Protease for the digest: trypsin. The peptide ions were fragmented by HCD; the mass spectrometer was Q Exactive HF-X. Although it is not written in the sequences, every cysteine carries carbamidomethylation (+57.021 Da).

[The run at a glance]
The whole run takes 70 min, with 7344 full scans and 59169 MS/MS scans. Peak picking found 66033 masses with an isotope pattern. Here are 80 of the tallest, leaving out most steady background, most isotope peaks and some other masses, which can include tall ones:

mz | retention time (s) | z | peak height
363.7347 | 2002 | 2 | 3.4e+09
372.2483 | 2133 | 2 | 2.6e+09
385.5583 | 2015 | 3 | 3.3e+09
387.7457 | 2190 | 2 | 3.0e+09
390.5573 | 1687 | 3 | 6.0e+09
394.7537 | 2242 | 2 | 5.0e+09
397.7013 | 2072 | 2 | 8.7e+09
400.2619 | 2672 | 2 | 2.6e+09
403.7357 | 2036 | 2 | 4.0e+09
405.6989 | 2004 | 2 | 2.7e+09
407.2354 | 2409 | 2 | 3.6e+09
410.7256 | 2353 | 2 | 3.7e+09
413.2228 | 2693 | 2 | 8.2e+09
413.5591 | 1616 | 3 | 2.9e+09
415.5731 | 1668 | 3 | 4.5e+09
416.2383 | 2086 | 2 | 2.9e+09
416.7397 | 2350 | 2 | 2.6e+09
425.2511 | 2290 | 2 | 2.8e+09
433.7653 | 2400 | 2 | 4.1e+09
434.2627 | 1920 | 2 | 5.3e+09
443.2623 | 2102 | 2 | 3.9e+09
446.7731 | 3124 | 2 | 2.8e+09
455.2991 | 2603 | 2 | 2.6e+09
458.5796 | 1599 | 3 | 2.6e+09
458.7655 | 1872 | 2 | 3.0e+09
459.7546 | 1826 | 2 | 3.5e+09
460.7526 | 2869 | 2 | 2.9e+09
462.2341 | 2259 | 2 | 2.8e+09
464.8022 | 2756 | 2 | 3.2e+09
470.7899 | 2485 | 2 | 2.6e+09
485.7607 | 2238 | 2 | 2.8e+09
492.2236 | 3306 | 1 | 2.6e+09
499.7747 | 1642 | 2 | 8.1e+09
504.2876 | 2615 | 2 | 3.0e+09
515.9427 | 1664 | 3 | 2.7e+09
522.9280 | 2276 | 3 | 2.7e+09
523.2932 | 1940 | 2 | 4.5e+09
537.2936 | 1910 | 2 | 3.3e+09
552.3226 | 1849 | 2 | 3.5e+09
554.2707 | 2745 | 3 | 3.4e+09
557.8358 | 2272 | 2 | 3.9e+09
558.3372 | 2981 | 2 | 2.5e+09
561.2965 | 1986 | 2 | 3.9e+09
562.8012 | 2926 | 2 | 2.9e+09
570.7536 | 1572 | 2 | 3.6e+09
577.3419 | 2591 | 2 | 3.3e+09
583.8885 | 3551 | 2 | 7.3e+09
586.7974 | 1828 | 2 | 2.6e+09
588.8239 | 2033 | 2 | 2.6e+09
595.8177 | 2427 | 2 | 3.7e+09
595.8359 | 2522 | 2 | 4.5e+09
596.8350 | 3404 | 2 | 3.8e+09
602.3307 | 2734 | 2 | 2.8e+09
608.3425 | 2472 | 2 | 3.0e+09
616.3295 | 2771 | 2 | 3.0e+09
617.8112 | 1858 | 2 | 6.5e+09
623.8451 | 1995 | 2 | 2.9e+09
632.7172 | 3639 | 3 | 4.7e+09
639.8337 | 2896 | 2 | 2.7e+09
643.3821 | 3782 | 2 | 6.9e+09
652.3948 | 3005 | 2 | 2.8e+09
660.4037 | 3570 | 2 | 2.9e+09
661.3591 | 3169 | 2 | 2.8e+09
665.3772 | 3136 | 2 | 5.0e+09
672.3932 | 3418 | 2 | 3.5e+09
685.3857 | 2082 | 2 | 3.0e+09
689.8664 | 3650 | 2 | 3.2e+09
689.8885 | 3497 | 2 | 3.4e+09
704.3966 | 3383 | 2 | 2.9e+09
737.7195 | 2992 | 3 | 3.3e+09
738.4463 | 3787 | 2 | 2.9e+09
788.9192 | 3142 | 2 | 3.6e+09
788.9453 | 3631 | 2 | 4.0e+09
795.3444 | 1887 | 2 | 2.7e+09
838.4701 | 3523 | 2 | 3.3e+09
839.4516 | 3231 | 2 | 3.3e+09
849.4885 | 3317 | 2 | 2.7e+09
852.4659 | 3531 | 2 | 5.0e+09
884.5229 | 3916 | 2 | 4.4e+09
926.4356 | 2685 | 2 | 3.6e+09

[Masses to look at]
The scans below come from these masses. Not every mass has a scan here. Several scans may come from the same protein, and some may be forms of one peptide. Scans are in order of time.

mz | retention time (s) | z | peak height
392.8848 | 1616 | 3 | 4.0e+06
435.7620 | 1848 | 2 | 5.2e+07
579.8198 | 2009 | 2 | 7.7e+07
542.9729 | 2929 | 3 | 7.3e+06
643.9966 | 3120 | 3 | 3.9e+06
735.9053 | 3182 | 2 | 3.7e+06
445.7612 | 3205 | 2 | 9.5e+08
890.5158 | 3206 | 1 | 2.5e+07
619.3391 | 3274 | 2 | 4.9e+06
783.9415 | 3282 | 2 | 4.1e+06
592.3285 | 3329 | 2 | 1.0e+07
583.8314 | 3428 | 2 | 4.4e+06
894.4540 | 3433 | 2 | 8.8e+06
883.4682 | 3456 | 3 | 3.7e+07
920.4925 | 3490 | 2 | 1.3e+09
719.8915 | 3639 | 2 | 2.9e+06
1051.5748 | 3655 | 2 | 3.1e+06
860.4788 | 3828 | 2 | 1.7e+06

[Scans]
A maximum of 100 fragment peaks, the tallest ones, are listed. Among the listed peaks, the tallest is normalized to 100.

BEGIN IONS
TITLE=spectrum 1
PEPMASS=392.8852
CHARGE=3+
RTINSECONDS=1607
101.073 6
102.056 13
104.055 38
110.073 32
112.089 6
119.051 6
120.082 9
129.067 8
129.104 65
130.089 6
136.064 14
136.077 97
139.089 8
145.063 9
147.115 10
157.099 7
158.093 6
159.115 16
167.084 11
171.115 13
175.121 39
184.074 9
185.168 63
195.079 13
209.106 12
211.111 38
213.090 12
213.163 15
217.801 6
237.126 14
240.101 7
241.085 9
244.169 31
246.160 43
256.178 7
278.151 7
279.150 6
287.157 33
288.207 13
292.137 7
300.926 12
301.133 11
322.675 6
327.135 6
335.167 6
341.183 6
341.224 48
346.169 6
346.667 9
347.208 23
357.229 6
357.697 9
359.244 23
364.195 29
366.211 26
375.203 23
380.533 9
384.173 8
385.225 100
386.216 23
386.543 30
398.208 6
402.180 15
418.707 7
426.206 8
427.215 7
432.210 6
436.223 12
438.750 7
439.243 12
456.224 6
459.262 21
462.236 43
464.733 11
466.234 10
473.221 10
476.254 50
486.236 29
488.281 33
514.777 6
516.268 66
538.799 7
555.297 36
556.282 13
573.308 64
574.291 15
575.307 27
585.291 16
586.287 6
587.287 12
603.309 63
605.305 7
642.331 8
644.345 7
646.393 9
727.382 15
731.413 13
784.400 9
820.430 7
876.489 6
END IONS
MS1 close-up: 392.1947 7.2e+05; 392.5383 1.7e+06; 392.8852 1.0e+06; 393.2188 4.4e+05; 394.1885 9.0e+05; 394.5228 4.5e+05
Possible identities: {"VIGSGTSLDTAR": "90%"}
Source protein: L-lactate dehydrogenase (ldh, A0A2X0QQL6)
What each peak is:
a2: 185.168
y2: 246.160
y4: 462.236
y1: 175.121
y3: 347.208
b2: 213.163
y6-18: 644.345
y8: 820.430
y6-18^2+: 322.675
y1-17: 158.093
imm. R-17: 112.089

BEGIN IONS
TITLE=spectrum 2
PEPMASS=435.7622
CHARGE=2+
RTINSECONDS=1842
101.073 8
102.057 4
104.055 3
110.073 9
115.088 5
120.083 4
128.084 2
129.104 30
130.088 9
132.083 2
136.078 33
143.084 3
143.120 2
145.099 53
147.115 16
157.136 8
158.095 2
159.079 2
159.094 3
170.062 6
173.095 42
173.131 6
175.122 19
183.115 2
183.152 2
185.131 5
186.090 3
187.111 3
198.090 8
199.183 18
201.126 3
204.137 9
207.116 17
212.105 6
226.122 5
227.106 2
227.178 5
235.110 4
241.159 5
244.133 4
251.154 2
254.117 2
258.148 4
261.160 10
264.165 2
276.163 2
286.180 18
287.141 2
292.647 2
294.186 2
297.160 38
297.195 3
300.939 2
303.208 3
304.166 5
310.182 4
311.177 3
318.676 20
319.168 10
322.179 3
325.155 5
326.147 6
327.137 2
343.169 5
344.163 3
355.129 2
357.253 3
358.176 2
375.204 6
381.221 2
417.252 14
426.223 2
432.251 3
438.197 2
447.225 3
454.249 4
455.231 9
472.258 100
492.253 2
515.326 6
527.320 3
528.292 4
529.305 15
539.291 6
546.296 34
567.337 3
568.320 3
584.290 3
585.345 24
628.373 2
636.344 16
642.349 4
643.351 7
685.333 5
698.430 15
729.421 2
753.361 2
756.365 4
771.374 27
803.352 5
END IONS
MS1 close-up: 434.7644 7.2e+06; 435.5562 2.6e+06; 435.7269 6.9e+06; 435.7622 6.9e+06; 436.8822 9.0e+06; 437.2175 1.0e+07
Possible identities: {"TAIIPNNK": "99%"}
Source protein: L-lactate dehydrogenase (ldh, A0A2X0QQL6)
What each peak is:
y4: 472.258
a2: 145.099
b2: 173.095
y1-18: 129.104
y5: 585.345
b3: 286.180
y1: 147.115
y6: 698.430
y2: 261.160
y4-17: 455.231
y1-17: 130.088
y3: 375.204
y4-18: 454.249
y2-17: 244.133
y5-17: 568.320
y3-17: 358.176

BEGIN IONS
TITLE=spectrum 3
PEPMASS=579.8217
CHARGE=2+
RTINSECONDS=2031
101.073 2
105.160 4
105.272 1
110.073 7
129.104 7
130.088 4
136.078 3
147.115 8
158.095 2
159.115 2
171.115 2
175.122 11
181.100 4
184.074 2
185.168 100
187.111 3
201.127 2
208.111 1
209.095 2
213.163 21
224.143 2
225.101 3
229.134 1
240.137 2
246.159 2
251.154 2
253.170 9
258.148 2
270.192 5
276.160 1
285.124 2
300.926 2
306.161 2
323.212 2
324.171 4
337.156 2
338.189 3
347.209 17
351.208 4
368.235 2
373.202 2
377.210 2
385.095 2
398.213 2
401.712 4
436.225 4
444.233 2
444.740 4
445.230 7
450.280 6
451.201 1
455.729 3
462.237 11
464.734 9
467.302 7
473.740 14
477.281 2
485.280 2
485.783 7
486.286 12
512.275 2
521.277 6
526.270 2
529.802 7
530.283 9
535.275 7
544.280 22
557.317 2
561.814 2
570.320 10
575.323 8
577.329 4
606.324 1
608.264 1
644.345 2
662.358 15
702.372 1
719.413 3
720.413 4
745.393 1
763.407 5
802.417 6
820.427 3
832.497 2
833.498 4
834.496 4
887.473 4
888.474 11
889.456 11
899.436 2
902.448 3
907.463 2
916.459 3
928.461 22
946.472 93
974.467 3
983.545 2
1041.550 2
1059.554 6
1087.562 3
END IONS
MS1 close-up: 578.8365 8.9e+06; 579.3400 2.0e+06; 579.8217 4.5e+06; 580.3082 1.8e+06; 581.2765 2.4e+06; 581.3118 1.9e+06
Against scan 1, this peptide measures about 18.00 Da lighter. The peaks in common include scan 1's b2, y1, y2, y3, y4 and y8.
Possible identities: {"VIGS[Dehydrated]GTSLDTAR": "70%", "VIGSGT[Dehydrated]SLDTAR": "15%", "something unlisted": "15%"}
Source protein: L-lactate dehydrogenase (ldh, A0A2X0QQL6)
What each peak is (top candidate):
a2: 185.168
y10: 946.472
y10-18: 928.461
b2: 213.163
y3: 347.209
y6: 662.358
y10^2+: 473.740
y1: 175.122
y4: 462.237
y9: 889.456
y11^2+: 530.283
y10-18^2+: 464.734
y5: 575.323
y9^2+: 445.230
y8-18: 802.417
y11-18^2+: 521.277
y11: 1059.554
y7: 763.407
y9-18^2+: 436.225
y8-18^2+: 401.712
y8: 820.427
int(IGS[Dehydrated]): 240.137
int(IG): 171.115
y2: 246.159
int(GS[Dehydrated]G): 184.074
y1-17: 158.095
y5-18: 557.317
int(SL): 201.127
int(GS[Dehydrated]GT): 285.124
y6-18: 644.345
y11-18: 1041.550
y7-18^2+: 373.202
y2-17: 229.134
y7-18: 745.393

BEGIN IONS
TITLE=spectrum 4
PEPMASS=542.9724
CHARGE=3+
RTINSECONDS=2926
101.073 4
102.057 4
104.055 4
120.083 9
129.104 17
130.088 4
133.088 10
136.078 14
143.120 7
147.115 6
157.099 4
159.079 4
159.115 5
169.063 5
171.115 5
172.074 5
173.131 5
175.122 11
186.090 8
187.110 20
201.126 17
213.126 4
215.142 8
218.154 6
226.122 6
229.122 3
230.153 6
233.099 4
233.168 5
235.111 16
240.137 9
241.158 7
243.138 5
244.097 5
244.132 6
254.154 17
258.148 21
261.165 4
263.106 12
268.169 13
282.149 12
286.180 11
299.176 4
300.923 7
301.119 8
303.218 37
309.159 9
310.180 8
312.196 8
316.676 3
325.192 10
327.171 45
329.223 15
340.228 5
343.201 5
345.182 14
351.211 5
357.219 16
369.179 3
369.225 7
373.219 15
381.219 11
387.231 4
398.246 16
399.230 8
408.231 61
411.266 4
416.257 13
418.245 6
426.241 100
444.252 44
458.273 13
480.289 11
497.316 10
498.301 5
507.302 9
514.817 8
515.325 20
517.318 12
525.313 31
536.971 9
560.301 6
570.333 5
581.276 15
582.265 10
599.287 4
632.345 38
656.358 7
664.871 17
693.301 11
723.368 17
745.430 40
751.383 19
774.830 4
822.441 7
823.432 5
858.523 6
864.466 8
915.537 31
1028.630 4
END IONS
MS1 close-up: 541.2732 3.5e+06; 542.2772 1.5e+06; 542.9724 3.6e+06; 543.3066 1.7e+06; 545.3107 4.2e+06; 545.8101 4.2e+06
Possible identities: {"QGIGNELGIIDVDKR": "99%"}
Source protein: L-lactate dehydrogenase (ldh, A0A2X0QQL6)
What each peak is:
y6: 745.430
y5: 632.345
y2: 303.218
y8: 915.537
b8-18: 751.383
y12^2+: 664.871
y6^2+: 373.219
b6-18: 581.276
y8^2+: 458.273
b3-17: 282.149
y4: 517.318
y1: 175.122
b6-17: 582.265
prec-18^3+: 536.971
b2: 186.090
int(GNE): 301.119
y9^2+: 514.817
int(GIID): 399.230
b9-18: 864.466
y12-17^2+: 656.358
y7: 858.523
y3: 418.245
y10-18^2+: 570.333
b2-17: 169.063
int(VDK): 343.201
b3: 299.176
a1: 101.073
b6: 599.287
y9: 1028.630
imm. E: 102.057
y5^2+: 316.676

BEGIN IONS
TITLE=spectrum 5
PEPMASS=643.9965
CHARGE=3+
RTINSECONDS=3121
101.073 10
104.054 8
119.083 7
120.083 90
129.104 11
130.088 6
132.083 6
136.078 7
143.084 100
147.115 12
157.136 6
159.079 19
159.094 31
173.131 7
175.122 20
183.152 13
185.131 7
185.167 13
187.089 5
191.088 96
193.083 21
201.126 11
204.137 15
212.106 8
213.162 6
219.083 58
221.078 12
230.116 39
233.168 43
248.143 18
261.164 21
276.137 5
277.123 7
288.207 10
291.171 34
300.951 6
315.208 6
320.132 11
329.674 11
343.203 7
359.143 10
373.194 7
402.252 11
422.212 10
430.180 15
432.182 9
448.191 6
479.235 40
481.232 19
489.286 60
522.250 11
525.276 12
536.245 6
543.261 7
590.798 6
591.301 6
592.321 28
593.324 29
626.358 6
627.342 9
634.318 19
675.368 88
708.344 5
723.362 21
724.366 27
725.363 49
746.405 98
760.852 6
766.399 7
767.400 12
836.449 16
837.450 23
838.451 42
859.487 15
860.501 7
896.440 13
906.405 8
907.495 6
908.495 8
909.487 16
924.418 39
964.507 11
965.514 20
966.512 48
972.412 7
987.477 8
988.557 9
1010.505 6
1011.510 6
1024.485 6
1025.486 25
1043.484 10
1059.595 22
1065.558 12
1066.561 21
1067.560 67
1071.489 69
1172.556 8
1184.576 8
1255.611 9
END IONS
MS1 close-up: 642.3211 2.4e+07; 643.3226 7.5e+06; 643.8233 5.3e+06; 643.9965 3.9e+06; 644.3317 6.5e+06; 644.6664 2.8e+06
Possible identities: {"VLGEHGDSEFIAWSNIR": "99%"}
Source protein: L-lactate dehydrogenase (ldh, A0A2X0QQL6)
What each peak is:
y6: 746.405
imm. F: 120.083
y5: 675.368
b10: 1071.489
y4: 489.286
b9: 924.418
imm. W: 159.094
y1: 175.122
y7: 859.487
a2: 185.167
y5-17^2+: 329.674
y3: 402.252
y2: 288.207
b12: 1255.611
y8-18: 988.557
b9-18: 906.405
b11: 1184.576
b2: 213.162
b10^2+: 536.245
b7: 708.344

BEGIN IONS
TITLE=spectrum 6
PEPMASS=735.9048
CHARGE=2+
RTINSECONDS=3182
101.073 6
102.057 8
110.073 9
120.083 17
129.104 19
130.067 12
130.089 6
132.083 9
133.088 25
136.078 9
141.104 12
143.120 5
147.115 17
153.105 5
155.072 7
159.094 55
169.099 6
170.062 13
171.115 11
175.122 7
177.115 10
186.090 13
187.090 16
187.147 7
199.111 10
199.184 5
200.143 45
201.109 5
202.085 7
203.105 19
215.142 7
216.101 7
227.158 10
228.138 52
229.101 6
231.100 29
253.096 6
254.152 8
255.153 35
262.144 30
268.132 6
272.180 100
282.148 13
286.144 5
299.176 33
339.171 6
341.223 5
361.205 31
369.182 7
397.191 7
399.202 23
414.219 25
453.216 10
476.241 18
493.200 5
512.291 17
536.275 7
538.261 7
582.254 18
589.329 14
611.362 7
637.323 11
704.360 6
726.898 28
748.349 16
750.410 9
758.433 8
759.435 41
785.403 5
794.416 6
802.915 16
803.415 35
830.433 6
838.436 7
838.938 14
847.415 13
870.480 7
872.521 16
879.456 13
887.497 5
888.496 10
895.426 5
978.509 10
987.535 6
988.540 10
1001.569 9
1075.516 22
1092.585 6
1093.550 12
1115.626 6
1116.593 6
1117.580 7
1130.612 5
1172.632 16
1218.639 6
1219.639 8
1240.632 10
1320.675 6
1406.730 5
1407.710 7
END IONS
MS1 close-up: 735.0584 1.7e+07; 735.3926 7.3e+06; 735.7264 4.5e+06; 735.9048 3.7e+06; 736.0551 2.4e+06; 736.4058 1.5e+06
Compared with scan 4, this peptide measures about 156.10 Da lighter. Recurring here: scan 4's b2 and b3. Shifted by that mass: that scan's y2 to 147.115 (y1 here), y3 to 262.144 (y2 here), y5 to 476.241 (y4 here), y6 to 589.329 (y5 here), y8 to 759.435 (y7 here).
Possible identities: {"QGIGNELGIIDVDK": "99%"}
Source protein: L-lactate dehydrogenase (ldh, A0A2X0QQL6)
What each peak is:
int(GIG): 228.138
y7: 759.435
b3: 299.176
y2: 262.144
prec-18^2+: 726.898
y1-18: 129.104
y4: 476.241
y1: 147.115
y8: 872.521
y11: 1172.632
y5: 589.329
b3-17: 282.148
b2: 186.090
b5-17: 453.216
y9: 1001.569
imm. E: 102.057
a1: 101.073
y1-17: 130.089
b11-18: 1092.585
b4-17: 339.171

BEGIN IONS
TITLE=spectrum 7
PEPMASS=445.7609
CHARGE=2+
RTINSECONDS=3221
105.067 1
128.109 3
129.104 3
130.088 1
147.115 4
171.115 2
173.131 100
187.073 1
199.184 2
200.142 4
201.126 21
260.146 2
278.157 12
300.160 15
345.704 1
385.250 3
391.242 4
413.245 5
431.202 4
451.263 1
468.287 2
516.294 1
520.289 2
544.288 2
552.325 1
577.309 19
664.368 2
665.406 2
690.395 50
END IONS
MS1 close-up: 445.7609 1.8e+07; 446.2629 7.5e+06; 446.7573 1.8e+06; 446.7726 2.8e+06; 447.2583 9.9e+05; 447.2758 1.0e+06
Possible identities: {"SILGEIMK": "99%"}
Source protein: L-lactate dehydrogenase (ldh, A0A2X0QQL6)
What each peak is:
a2: 173.131
y6: 690.395
b2: 201.126
y5: 577.309
int(LGE): 300.160
y2: 278.157
int(ILGE): 413.245
y3: 391.242
y1: 147.115
int(GEIM): 431.202
y1-18: 129.104
int(LG): 171.115
y4: 520.289
y2-18: 260.146
y1-17: 130.088
y6^2+: 345.704
int(GE): 187.073

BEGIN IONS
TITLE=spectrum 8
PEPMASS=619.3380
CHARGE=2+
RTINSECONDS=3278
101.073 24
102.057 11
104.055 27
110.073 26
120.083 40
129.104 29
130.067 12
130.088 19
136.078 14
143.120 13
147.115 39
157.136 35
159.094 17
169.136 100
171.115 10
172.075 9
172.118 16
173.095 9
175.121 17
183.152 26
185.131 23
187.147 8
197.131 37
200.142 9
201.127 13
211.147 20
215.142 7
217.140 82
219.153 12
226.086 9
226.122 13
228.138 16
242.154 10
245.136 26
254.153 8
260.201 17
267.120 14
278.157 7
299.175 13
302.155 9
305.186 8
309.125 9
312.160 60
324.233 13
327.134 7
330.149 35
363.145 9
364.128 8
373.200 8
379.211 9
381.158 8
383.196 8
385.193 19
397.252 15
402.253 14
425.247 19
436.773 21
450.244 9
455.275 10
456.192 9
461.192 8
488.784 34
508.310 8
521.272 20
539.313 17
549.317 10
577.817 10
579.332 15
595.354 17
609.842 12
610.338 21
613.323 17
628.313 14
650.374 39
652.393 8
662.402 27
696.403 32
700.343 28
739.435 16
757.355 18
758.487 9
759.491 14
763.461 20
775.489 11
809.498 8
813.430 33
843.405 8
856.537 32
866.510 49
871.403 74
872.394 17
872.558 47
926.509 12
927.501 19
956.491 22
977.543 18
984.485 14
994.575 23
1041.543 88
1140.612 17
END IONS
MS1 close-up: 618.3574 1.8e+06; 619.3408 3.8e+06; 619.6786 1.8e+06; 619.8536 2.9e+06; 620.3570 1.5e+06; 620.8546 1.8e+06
Possible identities: {"PVDILSYATMK": "99%"}
Source protein: L-lactate dehydrogenase (ldh, A0A2X0QQL6)
What each peak is:
a2: 169.136
y9: 1041.543
b3: 312.160
y1: 147.115
b2: 197.131
y7: 813.430
y1-18: 129.104
y6: 700.343
imm. M: 104.055
y9^2+: 521.272
b4: 425.247
y1-17: 130.088
y10: 1140.612
a4: 397.252
imm. Y: 136.078
y8: 926.509
y4: 450.244
y2: 278.157

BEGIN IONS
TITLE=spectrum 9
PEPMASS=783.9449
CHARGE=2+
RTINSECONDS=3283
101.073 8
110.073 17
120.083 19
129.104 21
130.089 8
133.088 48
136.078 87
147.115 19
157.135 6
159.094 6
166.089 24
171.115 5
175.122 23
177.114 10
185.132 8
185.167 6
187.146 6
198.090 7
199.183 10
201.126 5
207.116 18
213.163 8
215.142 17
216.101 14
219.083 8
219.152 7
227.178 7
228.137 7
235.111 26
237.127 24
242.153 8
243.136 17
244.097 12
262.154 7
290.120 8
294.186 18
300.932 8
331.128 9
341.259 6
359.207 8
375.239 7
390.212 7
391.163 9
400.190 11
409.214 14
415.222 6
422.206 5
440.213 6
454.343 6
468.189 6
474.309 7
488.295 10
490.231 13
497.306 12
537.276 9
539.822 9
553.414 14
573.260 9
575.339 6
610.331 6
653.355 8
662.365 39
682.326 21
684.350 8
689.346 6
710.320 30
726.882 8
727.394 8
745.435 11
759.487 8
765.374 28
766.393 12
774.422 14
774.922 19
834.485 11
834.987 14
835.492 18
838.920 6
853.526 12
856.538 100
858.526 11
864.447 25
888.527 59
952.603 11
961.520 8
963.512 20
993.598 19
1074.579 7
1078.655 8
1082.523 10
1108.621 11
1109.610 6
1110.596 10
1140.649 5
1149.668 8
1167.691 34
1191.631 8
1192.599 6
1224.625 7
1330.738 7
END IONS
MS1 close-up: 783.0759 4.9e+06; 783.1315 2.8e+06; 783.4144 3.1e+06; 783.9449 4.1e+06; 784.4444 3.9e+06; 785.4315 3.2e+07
Possible identities: {"KVILVGDGAVGSAYAF": "85%", "something unlisted": "15%"}
Source protein: L-lactate dehydrogenase (ldh, A0A2X0QQL6)
What each peak is:
imm. Y: 136.078
b13: 1167.691
y1: 166.089
y2: 237.127
imm. F: 120.083
prec-18^2+: 774.922
int(GSA): 216.101
b5: 553.414
b9: 853.526
int(DGA): 244.097
b10: 952.603
y3: 400.190
b12-18^2+: 539.822
b13-18: 1149.668
b12-18: 1078.655
int(GAV): 228.137
int(GSA-18): 198.090
b14: 1330.738
b4: 454.343
b13-18^2+: 575.339
b3: 341.259

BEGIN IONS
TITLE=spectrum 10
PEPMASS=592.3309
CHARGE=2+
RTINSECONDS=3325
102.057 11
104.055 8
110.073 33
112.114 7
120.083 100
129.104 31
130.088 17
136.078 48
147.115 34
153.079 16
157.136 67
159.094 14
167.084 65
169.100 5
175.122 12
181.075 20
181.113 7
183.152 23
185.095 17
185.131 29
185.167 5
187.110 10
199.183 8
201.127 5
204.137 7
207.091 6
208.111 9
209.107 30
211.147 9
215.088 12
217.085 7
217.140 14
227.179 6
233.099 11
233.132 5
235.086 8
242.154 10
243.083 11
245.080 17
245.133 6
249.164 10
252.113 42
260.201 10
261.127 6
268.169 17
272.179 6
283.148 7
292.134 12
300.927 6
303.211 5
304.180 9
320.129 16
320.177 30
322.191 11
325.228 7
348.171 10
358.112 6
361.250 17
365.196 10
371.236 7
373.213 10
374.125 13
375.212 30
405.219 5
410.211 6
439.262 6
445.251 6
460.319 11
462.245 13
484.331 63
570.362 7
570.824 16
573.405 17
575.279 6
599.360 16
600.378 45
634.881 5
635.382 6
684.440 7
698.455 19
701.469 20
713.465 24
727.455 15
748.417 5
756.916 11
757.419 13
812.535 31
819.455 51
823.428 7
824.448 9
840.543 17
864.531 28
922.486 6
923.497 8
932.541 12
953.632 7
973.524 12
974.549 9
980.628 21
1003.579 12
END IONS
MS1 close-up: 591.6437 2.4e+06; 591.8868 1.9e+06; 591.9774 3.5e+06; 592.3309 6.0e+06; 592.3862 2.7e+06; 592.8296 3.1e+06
Possible identities: {"[Carbamyl]-HALPFLSPMK": "85%", "something unlisted": "15%"}
Source protein: L-lactate dehydrogenase (ldh, A0A2X0QQL6)
What each peak is:
imm. F: 120.083
y7: 819.455
b2: 252.113
y1: 147.115
imm. H: 110.073
y1-18: 129.104
y3: 375.212
b1: 181.075
y1-17: 130.088
a1: 153.079
y9: 1003.579
y8: 932.541
b3: 365.196
imm. M: 104.055
int(PFLS): 445.251
y2-17: 261.127

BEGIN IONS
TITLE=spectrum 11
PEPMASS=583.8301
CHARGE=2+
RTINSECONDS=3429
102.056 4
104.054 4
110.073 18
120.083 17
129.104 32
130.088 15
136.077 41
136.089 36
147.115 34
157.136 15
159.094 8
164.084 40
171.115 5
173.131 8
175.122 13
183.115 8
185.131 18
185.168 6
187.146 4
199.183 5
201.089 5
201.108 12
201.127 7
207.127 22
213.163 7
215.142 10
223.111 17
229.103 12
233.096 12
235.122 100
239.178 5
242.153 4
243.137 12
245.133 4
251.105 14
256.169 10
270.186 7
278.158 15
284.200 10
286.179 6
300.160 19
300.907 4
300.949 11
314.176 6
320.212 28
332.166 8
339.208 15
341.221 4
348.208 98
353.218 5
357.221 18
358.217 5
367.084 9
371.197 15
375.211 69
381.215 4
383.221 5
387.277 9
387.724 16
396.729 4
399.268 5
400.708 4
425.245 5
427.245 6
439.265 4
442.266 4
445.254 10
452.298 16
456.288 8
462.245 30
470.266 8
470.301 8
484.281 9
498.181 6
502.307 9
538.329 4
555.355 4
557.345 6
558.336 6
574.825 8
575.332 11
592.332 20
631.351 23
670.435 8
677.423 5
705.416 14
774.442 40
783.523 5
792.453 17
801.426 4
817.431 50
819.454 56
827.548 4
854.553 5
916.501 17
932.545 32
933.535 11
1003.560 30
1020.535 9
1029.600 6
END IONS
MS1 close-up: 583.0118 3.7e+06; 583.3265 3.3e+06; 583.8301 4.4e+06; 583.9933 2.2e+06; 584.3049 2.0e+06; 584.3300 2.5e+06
Relative to scan 10, the neutral mass is about 17.00 Da lighter. Recurring here: that scan's y1, y3, y7 and y8.
Possible identities: {"[Delta:H(2)C(2)]-HALPFLSPMK": "85%", "something unlisted": "15%"}
Source protein: L-lactate dehydrogenase (ldh, A0A2X0QQL6)
What each peak is:
b2: 235.122
b3: 348.208
y3: 375.211
y7: 819.454
b1: 164.084
b7-18: 774.442
a1: 136.089
y1: 147.115
y1-18: 129.104
y8: 932.545
y4: 462.245
a3: 320.212
a2: 207.127
b5: 592.332
imm. H: 110.073
int(AL): 185.131
b7: 792.453
imm. F: 120.083
b7-18^2+: 387.724
y1-17: 130.088
y2: 278.158
int(AL-28): 157.136
b6: 705.416
int(PM): 229.103
int(PM-28): 201.108
y5: 575.332
int(PFLS): 445.254
int(LS-18): 183.115
prec-18^2+: 574.825
int(LS-28): 173.131
int(LS): 201.127
a6: 677.423
int(LPF): 358.217
imm. M: 104.054
int(PF): 245.133
b7^2+: 396.729

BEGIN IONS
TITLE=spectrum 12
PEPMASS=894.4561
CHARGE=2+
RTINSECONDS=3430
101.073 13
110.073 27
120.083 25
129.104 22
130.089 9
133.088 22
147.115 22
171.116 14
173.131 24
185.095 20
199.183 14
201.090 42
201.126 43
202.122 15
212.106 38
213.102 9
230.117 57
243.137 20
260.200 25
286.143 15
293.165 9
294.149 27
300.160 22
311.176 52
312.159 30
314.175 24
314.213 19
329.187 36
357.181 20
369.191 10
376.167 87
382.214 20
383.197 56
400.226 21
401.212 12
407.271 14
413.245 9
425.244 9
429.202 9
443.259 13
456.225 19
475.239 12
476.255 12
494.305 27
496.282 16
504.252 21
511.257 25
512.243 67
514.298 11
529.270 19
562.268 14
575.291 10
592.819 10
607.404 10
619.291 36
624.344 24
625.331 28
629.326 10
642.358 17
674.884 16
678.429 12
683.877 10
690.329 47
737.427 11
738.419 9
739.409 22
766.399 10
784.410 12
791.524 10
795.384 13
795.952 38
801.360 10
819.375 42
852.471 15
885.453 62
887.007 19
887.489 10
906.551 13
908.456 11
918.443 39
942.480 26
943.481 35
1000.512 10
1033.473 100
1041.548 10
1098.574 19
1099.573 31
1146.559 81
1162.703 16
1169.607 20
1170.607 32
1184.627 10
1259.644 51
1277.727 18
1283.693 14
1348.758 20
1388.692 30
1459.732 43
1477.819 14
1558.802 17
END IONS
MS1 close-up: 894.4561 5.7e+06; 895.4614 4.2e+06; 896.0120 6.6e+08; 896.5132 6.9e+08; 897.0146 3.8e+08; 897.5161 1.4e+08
Possible identities: {"QTVAELIDVEAGSVHGY": "99%"}
Source protein: L-lactate dehydrogenase (ldh, A0A2X0QQL6)
What each peak is:
y10: 1033.473
y3: 376.167
y11: 1146.559
b5-17: 512.243
prec-18^2+: 885.453
b2: 230.117
b4-17: 383.197
b3-18: 311.176
y12: 1259.644
y7: 690.329
int(TV): 201.126
y14: 1459.732
y8: 819.375
int(AE): 201.090
y9: 918.443
b2-18: 212.106
y6: 619.291
b3: 329.187
y13: 1388.692
b3-17: 312.159
b6-17: 625.331
imm. H: 110.073
b5-18: 511.257
b6-18: 624.344
int(TV-28): 173.131
int(AEL): 314.175
int(VAE): 300.160
b4: 400.226
b4-18: 382.214
b11: 1169.607
int(VEAG): 357.181
int(EL): 243.137
b10: 1098.574
b5: 529.270
b6: 642.358
y15: 1558.802
a2: 202.122
y5: 562.268
int(VA): 171.116
a1: 101.073
y4: 475.239
b7-18: 737.427
b15-18^2+: 766.399
y8-18: 801.360
b7-17: 738.419
int(VAEL): 413.245

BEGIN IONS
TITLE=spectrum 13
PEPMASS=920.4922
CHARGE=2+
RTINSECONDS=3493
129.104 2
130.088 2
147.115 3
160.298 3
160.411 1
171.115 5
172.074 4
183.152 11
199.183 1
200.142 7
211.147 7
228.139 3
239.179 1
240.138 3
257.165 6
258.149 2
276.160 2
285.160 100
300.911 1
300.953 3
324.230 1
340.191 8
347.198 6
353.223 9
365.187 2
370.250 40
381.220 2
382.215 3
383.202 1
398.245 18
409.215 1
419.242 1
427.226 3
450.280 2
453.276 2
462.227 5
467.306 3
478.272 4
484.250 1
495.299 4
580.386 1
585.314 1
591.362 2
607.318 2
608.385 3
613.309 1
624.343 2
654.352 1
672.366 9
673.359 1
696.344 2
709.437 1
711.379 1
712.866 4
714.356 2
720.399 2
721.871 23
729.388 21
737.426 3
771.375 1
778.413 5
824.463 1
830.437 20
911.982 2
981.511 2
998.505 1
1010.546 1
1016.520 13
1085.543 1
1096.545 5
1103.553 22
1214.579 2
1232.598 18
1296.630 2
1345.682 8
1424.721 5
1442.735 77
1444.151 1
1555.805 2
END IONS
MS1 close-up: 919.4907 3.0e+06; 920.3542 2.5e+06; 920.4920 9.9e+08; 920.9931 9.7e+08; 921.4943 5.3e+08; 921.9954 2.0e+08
Possible identities: {"IGNLPIESWTGPLDAEK": "99%"}
Source protein: L-lactate dehydrogenase (ldh, A0A2X0QQL6)
What each peak is:
b3: 285.160
y13: 1442.735
a4: 370.250
y13^2+: 721.871
y10: 1103.553
y7: 729.388
y8: 830.437
y11: 1232.598
b4: 398.245
y9: 1016.520
int(LP-28): 183.152
y6: 672.366
int(PIE): 340.191
y12: 1345.682
int(LP): 211.147
int(NL-28): 200.142
y3: 347.198
a3: 257.165
b2: 171.115
y14^2+: 778.413
y4: 462.227
y13-18: 1424.721
b5: 495.299
y13-18^2+: 712.866
int(GN): 172.074
b5-17: 478.272
b6: 608.385
int(GNLP): 382.215
y1: 147.115
int(PIES): 427.226
b7: 737.426
int(NL): 228.139
a5: 467.306
b4-17: 381.220
y2: 276.160
y11-18: 1214.579
y1-17: 130.088
prec-17^2+: 911.982
b6-17: 591.362
y2-18: 258.149
int(LPIE): 453.276
b7-17: 720.399
y1-18: 129.104
int(PIESWT): 714.356
a7: 709.437
y7-18: 711.379
y10-18: 1085.543
a6: 580.386
int(PIESW): 613.309
b8: 824.463
y9-18: 998.505
y6-18: 654.352
int(LPI): 324.230
b9: 1010.546

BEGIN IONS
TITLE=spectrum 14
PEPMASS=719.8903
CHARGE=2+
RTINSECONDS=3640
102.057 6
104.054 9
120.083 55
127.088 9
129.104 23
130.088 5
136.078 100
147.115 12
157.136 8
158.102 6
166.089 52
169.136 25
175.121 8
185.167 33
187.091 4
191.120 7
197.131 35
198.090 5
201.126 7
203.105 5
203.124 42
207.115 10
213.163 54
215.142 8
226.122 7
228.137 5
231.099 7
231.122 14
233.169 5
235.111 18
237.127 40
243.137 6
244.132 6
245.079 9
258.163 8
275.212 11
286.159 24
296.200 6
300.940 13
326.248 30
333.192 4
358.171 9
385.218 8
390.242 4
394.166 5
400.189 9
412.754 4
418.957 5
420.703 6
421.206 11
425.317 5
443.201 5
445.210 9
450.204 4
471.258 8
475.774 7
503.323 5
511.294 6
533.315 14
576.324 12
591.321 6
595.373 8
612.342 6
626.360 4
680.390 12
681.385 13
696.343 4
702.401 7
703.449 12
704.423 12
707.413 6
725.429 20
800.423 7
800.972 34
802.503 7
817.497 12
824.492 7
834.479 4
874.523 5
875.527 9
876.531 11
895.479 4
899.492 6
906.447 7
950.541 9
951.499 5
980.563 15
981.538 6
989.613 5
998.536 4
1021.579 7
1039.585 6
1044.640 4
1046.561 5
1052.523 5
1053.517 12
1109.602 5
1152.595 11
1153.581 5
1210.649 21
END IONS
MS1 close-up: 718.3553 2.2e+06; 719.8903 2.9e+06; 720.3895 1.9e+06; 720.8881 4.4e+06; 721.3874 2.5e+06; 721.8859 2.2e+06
Compared with scan 9, the neutral mass is about 128.11 Da lighter. Shared peaks include that scan's y1, y2 and y3. Moved by the same mass: that scan's b9 to 725.429 (b8 here), b10 to 824.492 (b9 here), b13 to 1039.585 (b12 here).
Possible identities: {"VILVGDGAVGSAYAF": "99%"}
Source protein: L-lactate dehydrogenase (ldh, A0A2X0QQL6)
What each peak is:
imm. Y: 136.078
imm. F: 120.083
b2: 213.163
y1: 166.089
y2: 237.127
a2: 185.167
b3: 326.248
b8: 725.429
b11-18: 950.541
y3: 400.189
b9: 824.492
int(VGS-18): 226.122
b12-18: 1021.579
int(VGS): 244.132
b8-18: 707.413
b12: 1039.585
int(GAV): 228.137
b4: 425.317
y7-18: 696.343

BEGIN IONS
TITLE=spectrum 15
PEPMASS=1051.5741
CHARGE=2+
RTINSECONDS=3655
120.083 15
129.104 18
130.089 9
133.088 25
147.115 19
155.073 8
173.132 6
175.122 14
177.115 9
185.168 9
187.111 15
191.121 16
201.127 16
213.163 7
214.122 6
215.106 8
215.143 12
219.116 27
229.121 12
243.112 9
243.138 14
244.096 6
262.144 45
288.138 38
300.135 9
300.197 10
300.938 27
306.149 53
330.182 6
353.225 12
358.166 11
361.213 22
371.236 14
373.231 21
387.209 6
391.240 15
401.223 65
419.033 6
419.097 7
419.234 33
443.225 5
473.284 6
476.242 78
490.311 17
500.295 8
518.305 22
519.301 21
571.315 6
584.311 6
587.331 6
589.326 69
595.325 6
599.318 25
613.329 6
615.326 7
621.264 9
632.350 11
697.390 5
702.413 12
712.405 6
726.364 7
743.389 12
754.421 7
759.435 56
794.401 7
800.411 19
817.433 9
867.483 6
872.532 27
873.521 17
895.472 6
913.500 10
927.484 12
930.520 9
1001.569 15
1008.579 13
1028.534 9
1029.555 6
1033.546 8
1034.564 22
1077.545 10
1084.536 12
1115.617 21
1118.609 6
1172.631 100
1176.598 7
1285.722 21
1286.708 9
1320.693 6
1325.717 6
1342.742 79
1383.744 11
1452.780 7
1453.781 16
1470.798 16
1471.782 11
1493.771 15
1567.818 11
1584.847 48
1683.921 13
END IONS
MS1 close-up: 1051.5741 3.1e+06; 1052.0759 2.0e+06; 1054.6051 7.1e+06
Compared with scan 6, this peptide measures about 631.34 Da heavier. The peaks in common include that scan's y1, y2, y4, y5, y7, y9 and y11. Moved by the same mass: scan 6's b2 to 817.433 (b8 here), b3 to 930.520 (b9 here).
Possible identities: {"AFSLVNQGIGNELGIIDVDK": "99%"}
Source protein: L-lactate dehydrogenase (ldh, A0A2X0QQL6)
What each peak is:
y11: 1172.631
y13: 1342.742
y4: 476.242
y5: 589.326
b4-18: 401.223
y7: 759.435
b3: 306.149
y15: 1584.847
y2: 262.144
b3-18: 288.138
b4: 419.234
b2: 219.116
y3: 361.213
b5: 518.305
y12: 1285.722
y10: 1115.617
b8-17: 800.411
y1: 147.115
y1-18: 129.104
a5: 490.311
y14-17: 1453.781
a2: 191.121
int(SL): 201.127
y14: 1470.798
y9: 1001.569
int(DV-28): 187.111
a4: 391.240
imm. F: 120.083
int(EL): 243.138
y16: 1683.921
int(ID): 229.121
int(EL-28): 215.143
b7-17: 743.389
y6: 702.413
b6: 632.350
y15-17: 1567.818
int(SLV): 300.197
int(NQ): 243.112
b9: 930.520
y1-17: 130.089
b8: 817.433
int(LV-28): 185.168
int(NQG): 300.135
b5-18: 500.295
int(DV): 215.106
int(LV): 213.163
b6-17: 615.326
y14-18: 1452.780
y5-18: 571.315
int(SL-28): 173.132
int(NE): 244.096
int(VN): 214.122
y13-17: 1325.717

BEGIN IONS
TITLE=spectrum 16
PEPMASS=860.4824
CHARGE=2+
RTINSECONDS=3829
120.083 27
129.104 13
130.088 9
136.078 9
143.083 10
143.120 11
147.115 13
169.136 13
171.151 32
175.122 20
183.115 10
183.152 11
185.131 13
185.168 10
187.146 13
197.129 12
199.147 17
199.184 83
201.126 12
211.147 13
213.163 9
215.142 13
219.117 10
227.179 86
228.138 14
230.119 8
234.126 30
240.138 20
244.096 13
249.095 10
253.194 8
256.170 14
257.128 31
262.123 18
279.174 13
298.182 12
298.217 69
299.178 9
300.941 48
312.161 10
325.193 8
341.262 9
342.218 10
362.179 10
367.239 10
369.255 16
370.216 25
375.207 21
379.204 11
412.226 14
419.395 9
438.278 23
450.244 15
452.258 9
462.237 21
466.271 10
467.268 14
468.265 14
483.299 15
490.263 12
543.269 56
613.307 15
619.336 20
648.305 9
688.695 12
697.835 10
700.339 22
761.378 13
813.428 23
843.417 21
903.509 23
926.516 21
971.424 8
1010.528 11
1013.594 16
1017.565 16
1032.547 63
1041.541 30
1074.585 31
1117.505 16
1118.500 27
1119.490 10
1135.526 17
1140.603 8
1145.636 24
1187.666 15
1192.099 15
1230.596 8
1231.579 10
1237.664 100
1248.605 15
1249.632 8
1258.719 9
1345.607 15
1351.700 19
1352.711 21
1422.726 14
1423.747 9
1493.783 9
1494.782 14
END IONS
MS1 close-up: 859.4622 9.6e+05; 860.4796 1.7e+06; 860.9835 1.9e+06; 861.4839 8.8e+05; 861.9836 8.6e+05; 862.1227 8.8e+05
Compared with scan 8, the neutral mass is about 482.29 Da heavier. Shared peaks include scan 8's y1, y4, y6, y7, y8, y9 and y10.
Possible identities: {"LIAANPVDILSYATMK": "99%"}
Source protein: L-lactate dehydrogenase (ldh, A0A2X0QQL6)
What each peak is:
y11: 1237.664
b2: 227.179
a2: 199.184
b3: 298.217
int(AAN): 257.128
y9: 1041.541
int(IAAN): 370.216
y7: 813.428
y6: 700.339
y8: 926.516
y12 M+1: 1352.711
y11^2+: 619.336
y12: 1351.700
b4: 369.255
y4: 450.244
b5: 483.299
y5: 613.307
y13: 1422.726
y14 M+1: 1494.782
int(IAA): 256.170
y1: 147.115
y1-18: 129.104
y3: 379.204
y3-17: 362.179
b5-17: 466.271
int(PVD): 312.161
imm. Y: 136.078
y1-17: 130.088
y14: 1493.783
y10: 1140.603

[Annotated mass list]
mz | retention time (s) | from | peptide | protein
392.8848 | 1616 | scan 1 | VIGSGTSLDTAR | ldh
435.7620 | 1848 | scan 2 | TAIIPNNK | ldh
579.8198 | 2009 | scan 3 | VIGS[Dehydrated]GTSLDTAR (site uncertain) | ldh
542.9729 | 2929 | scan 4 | QGIGNELGIIDVDKR | ldh
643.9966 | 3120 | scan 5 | VLGEHGDSEFIAWSNIR | ldh
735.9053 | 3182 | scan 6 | QGIGNELGIIDVDK | ldh
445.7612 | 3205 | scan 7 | SILGEIMK | ldh
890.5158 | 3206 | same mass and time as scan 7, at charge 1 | SILGEIMK | ldh
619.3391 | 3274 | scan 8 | PVDILSYATMK | ldh
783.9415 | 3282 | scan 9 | KVILVGDGAVGSAYAF | ldh
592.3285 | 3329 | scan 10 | [Carbamyl]-HALPFLSPMK | ldh
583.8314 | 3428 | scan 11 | [Delta:H(2)C(2)]-HALPFLSPMK | ldh
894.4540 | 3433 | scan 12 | QTVAELIDVEAGSVHGY | ldh
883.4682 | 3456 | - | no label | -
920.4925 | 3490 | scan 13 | IGNLPIESWTGPLDAEK | ldh
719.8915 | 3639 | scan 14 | VILVGDGAVGSAYAF | ldh
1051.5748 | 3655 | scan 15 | AFSLVNQGIGNELGIIDVDK | ldh
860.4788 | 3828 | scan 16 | LIAANPVDILSYATMK | ldh

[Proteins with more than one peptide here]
- Scans 1, 2, 3, 4, 5, 6, 7, 8, 9, 10, 11, 12, 13, 14, 15 and 16: 14 peptides of L-lactate dehydrogenase (ldh, A0A2X0QQL6). These scans cover residues 2-44, 55-64, 106-113, 121-136, 145-156 and 159-209 of its 321 residues.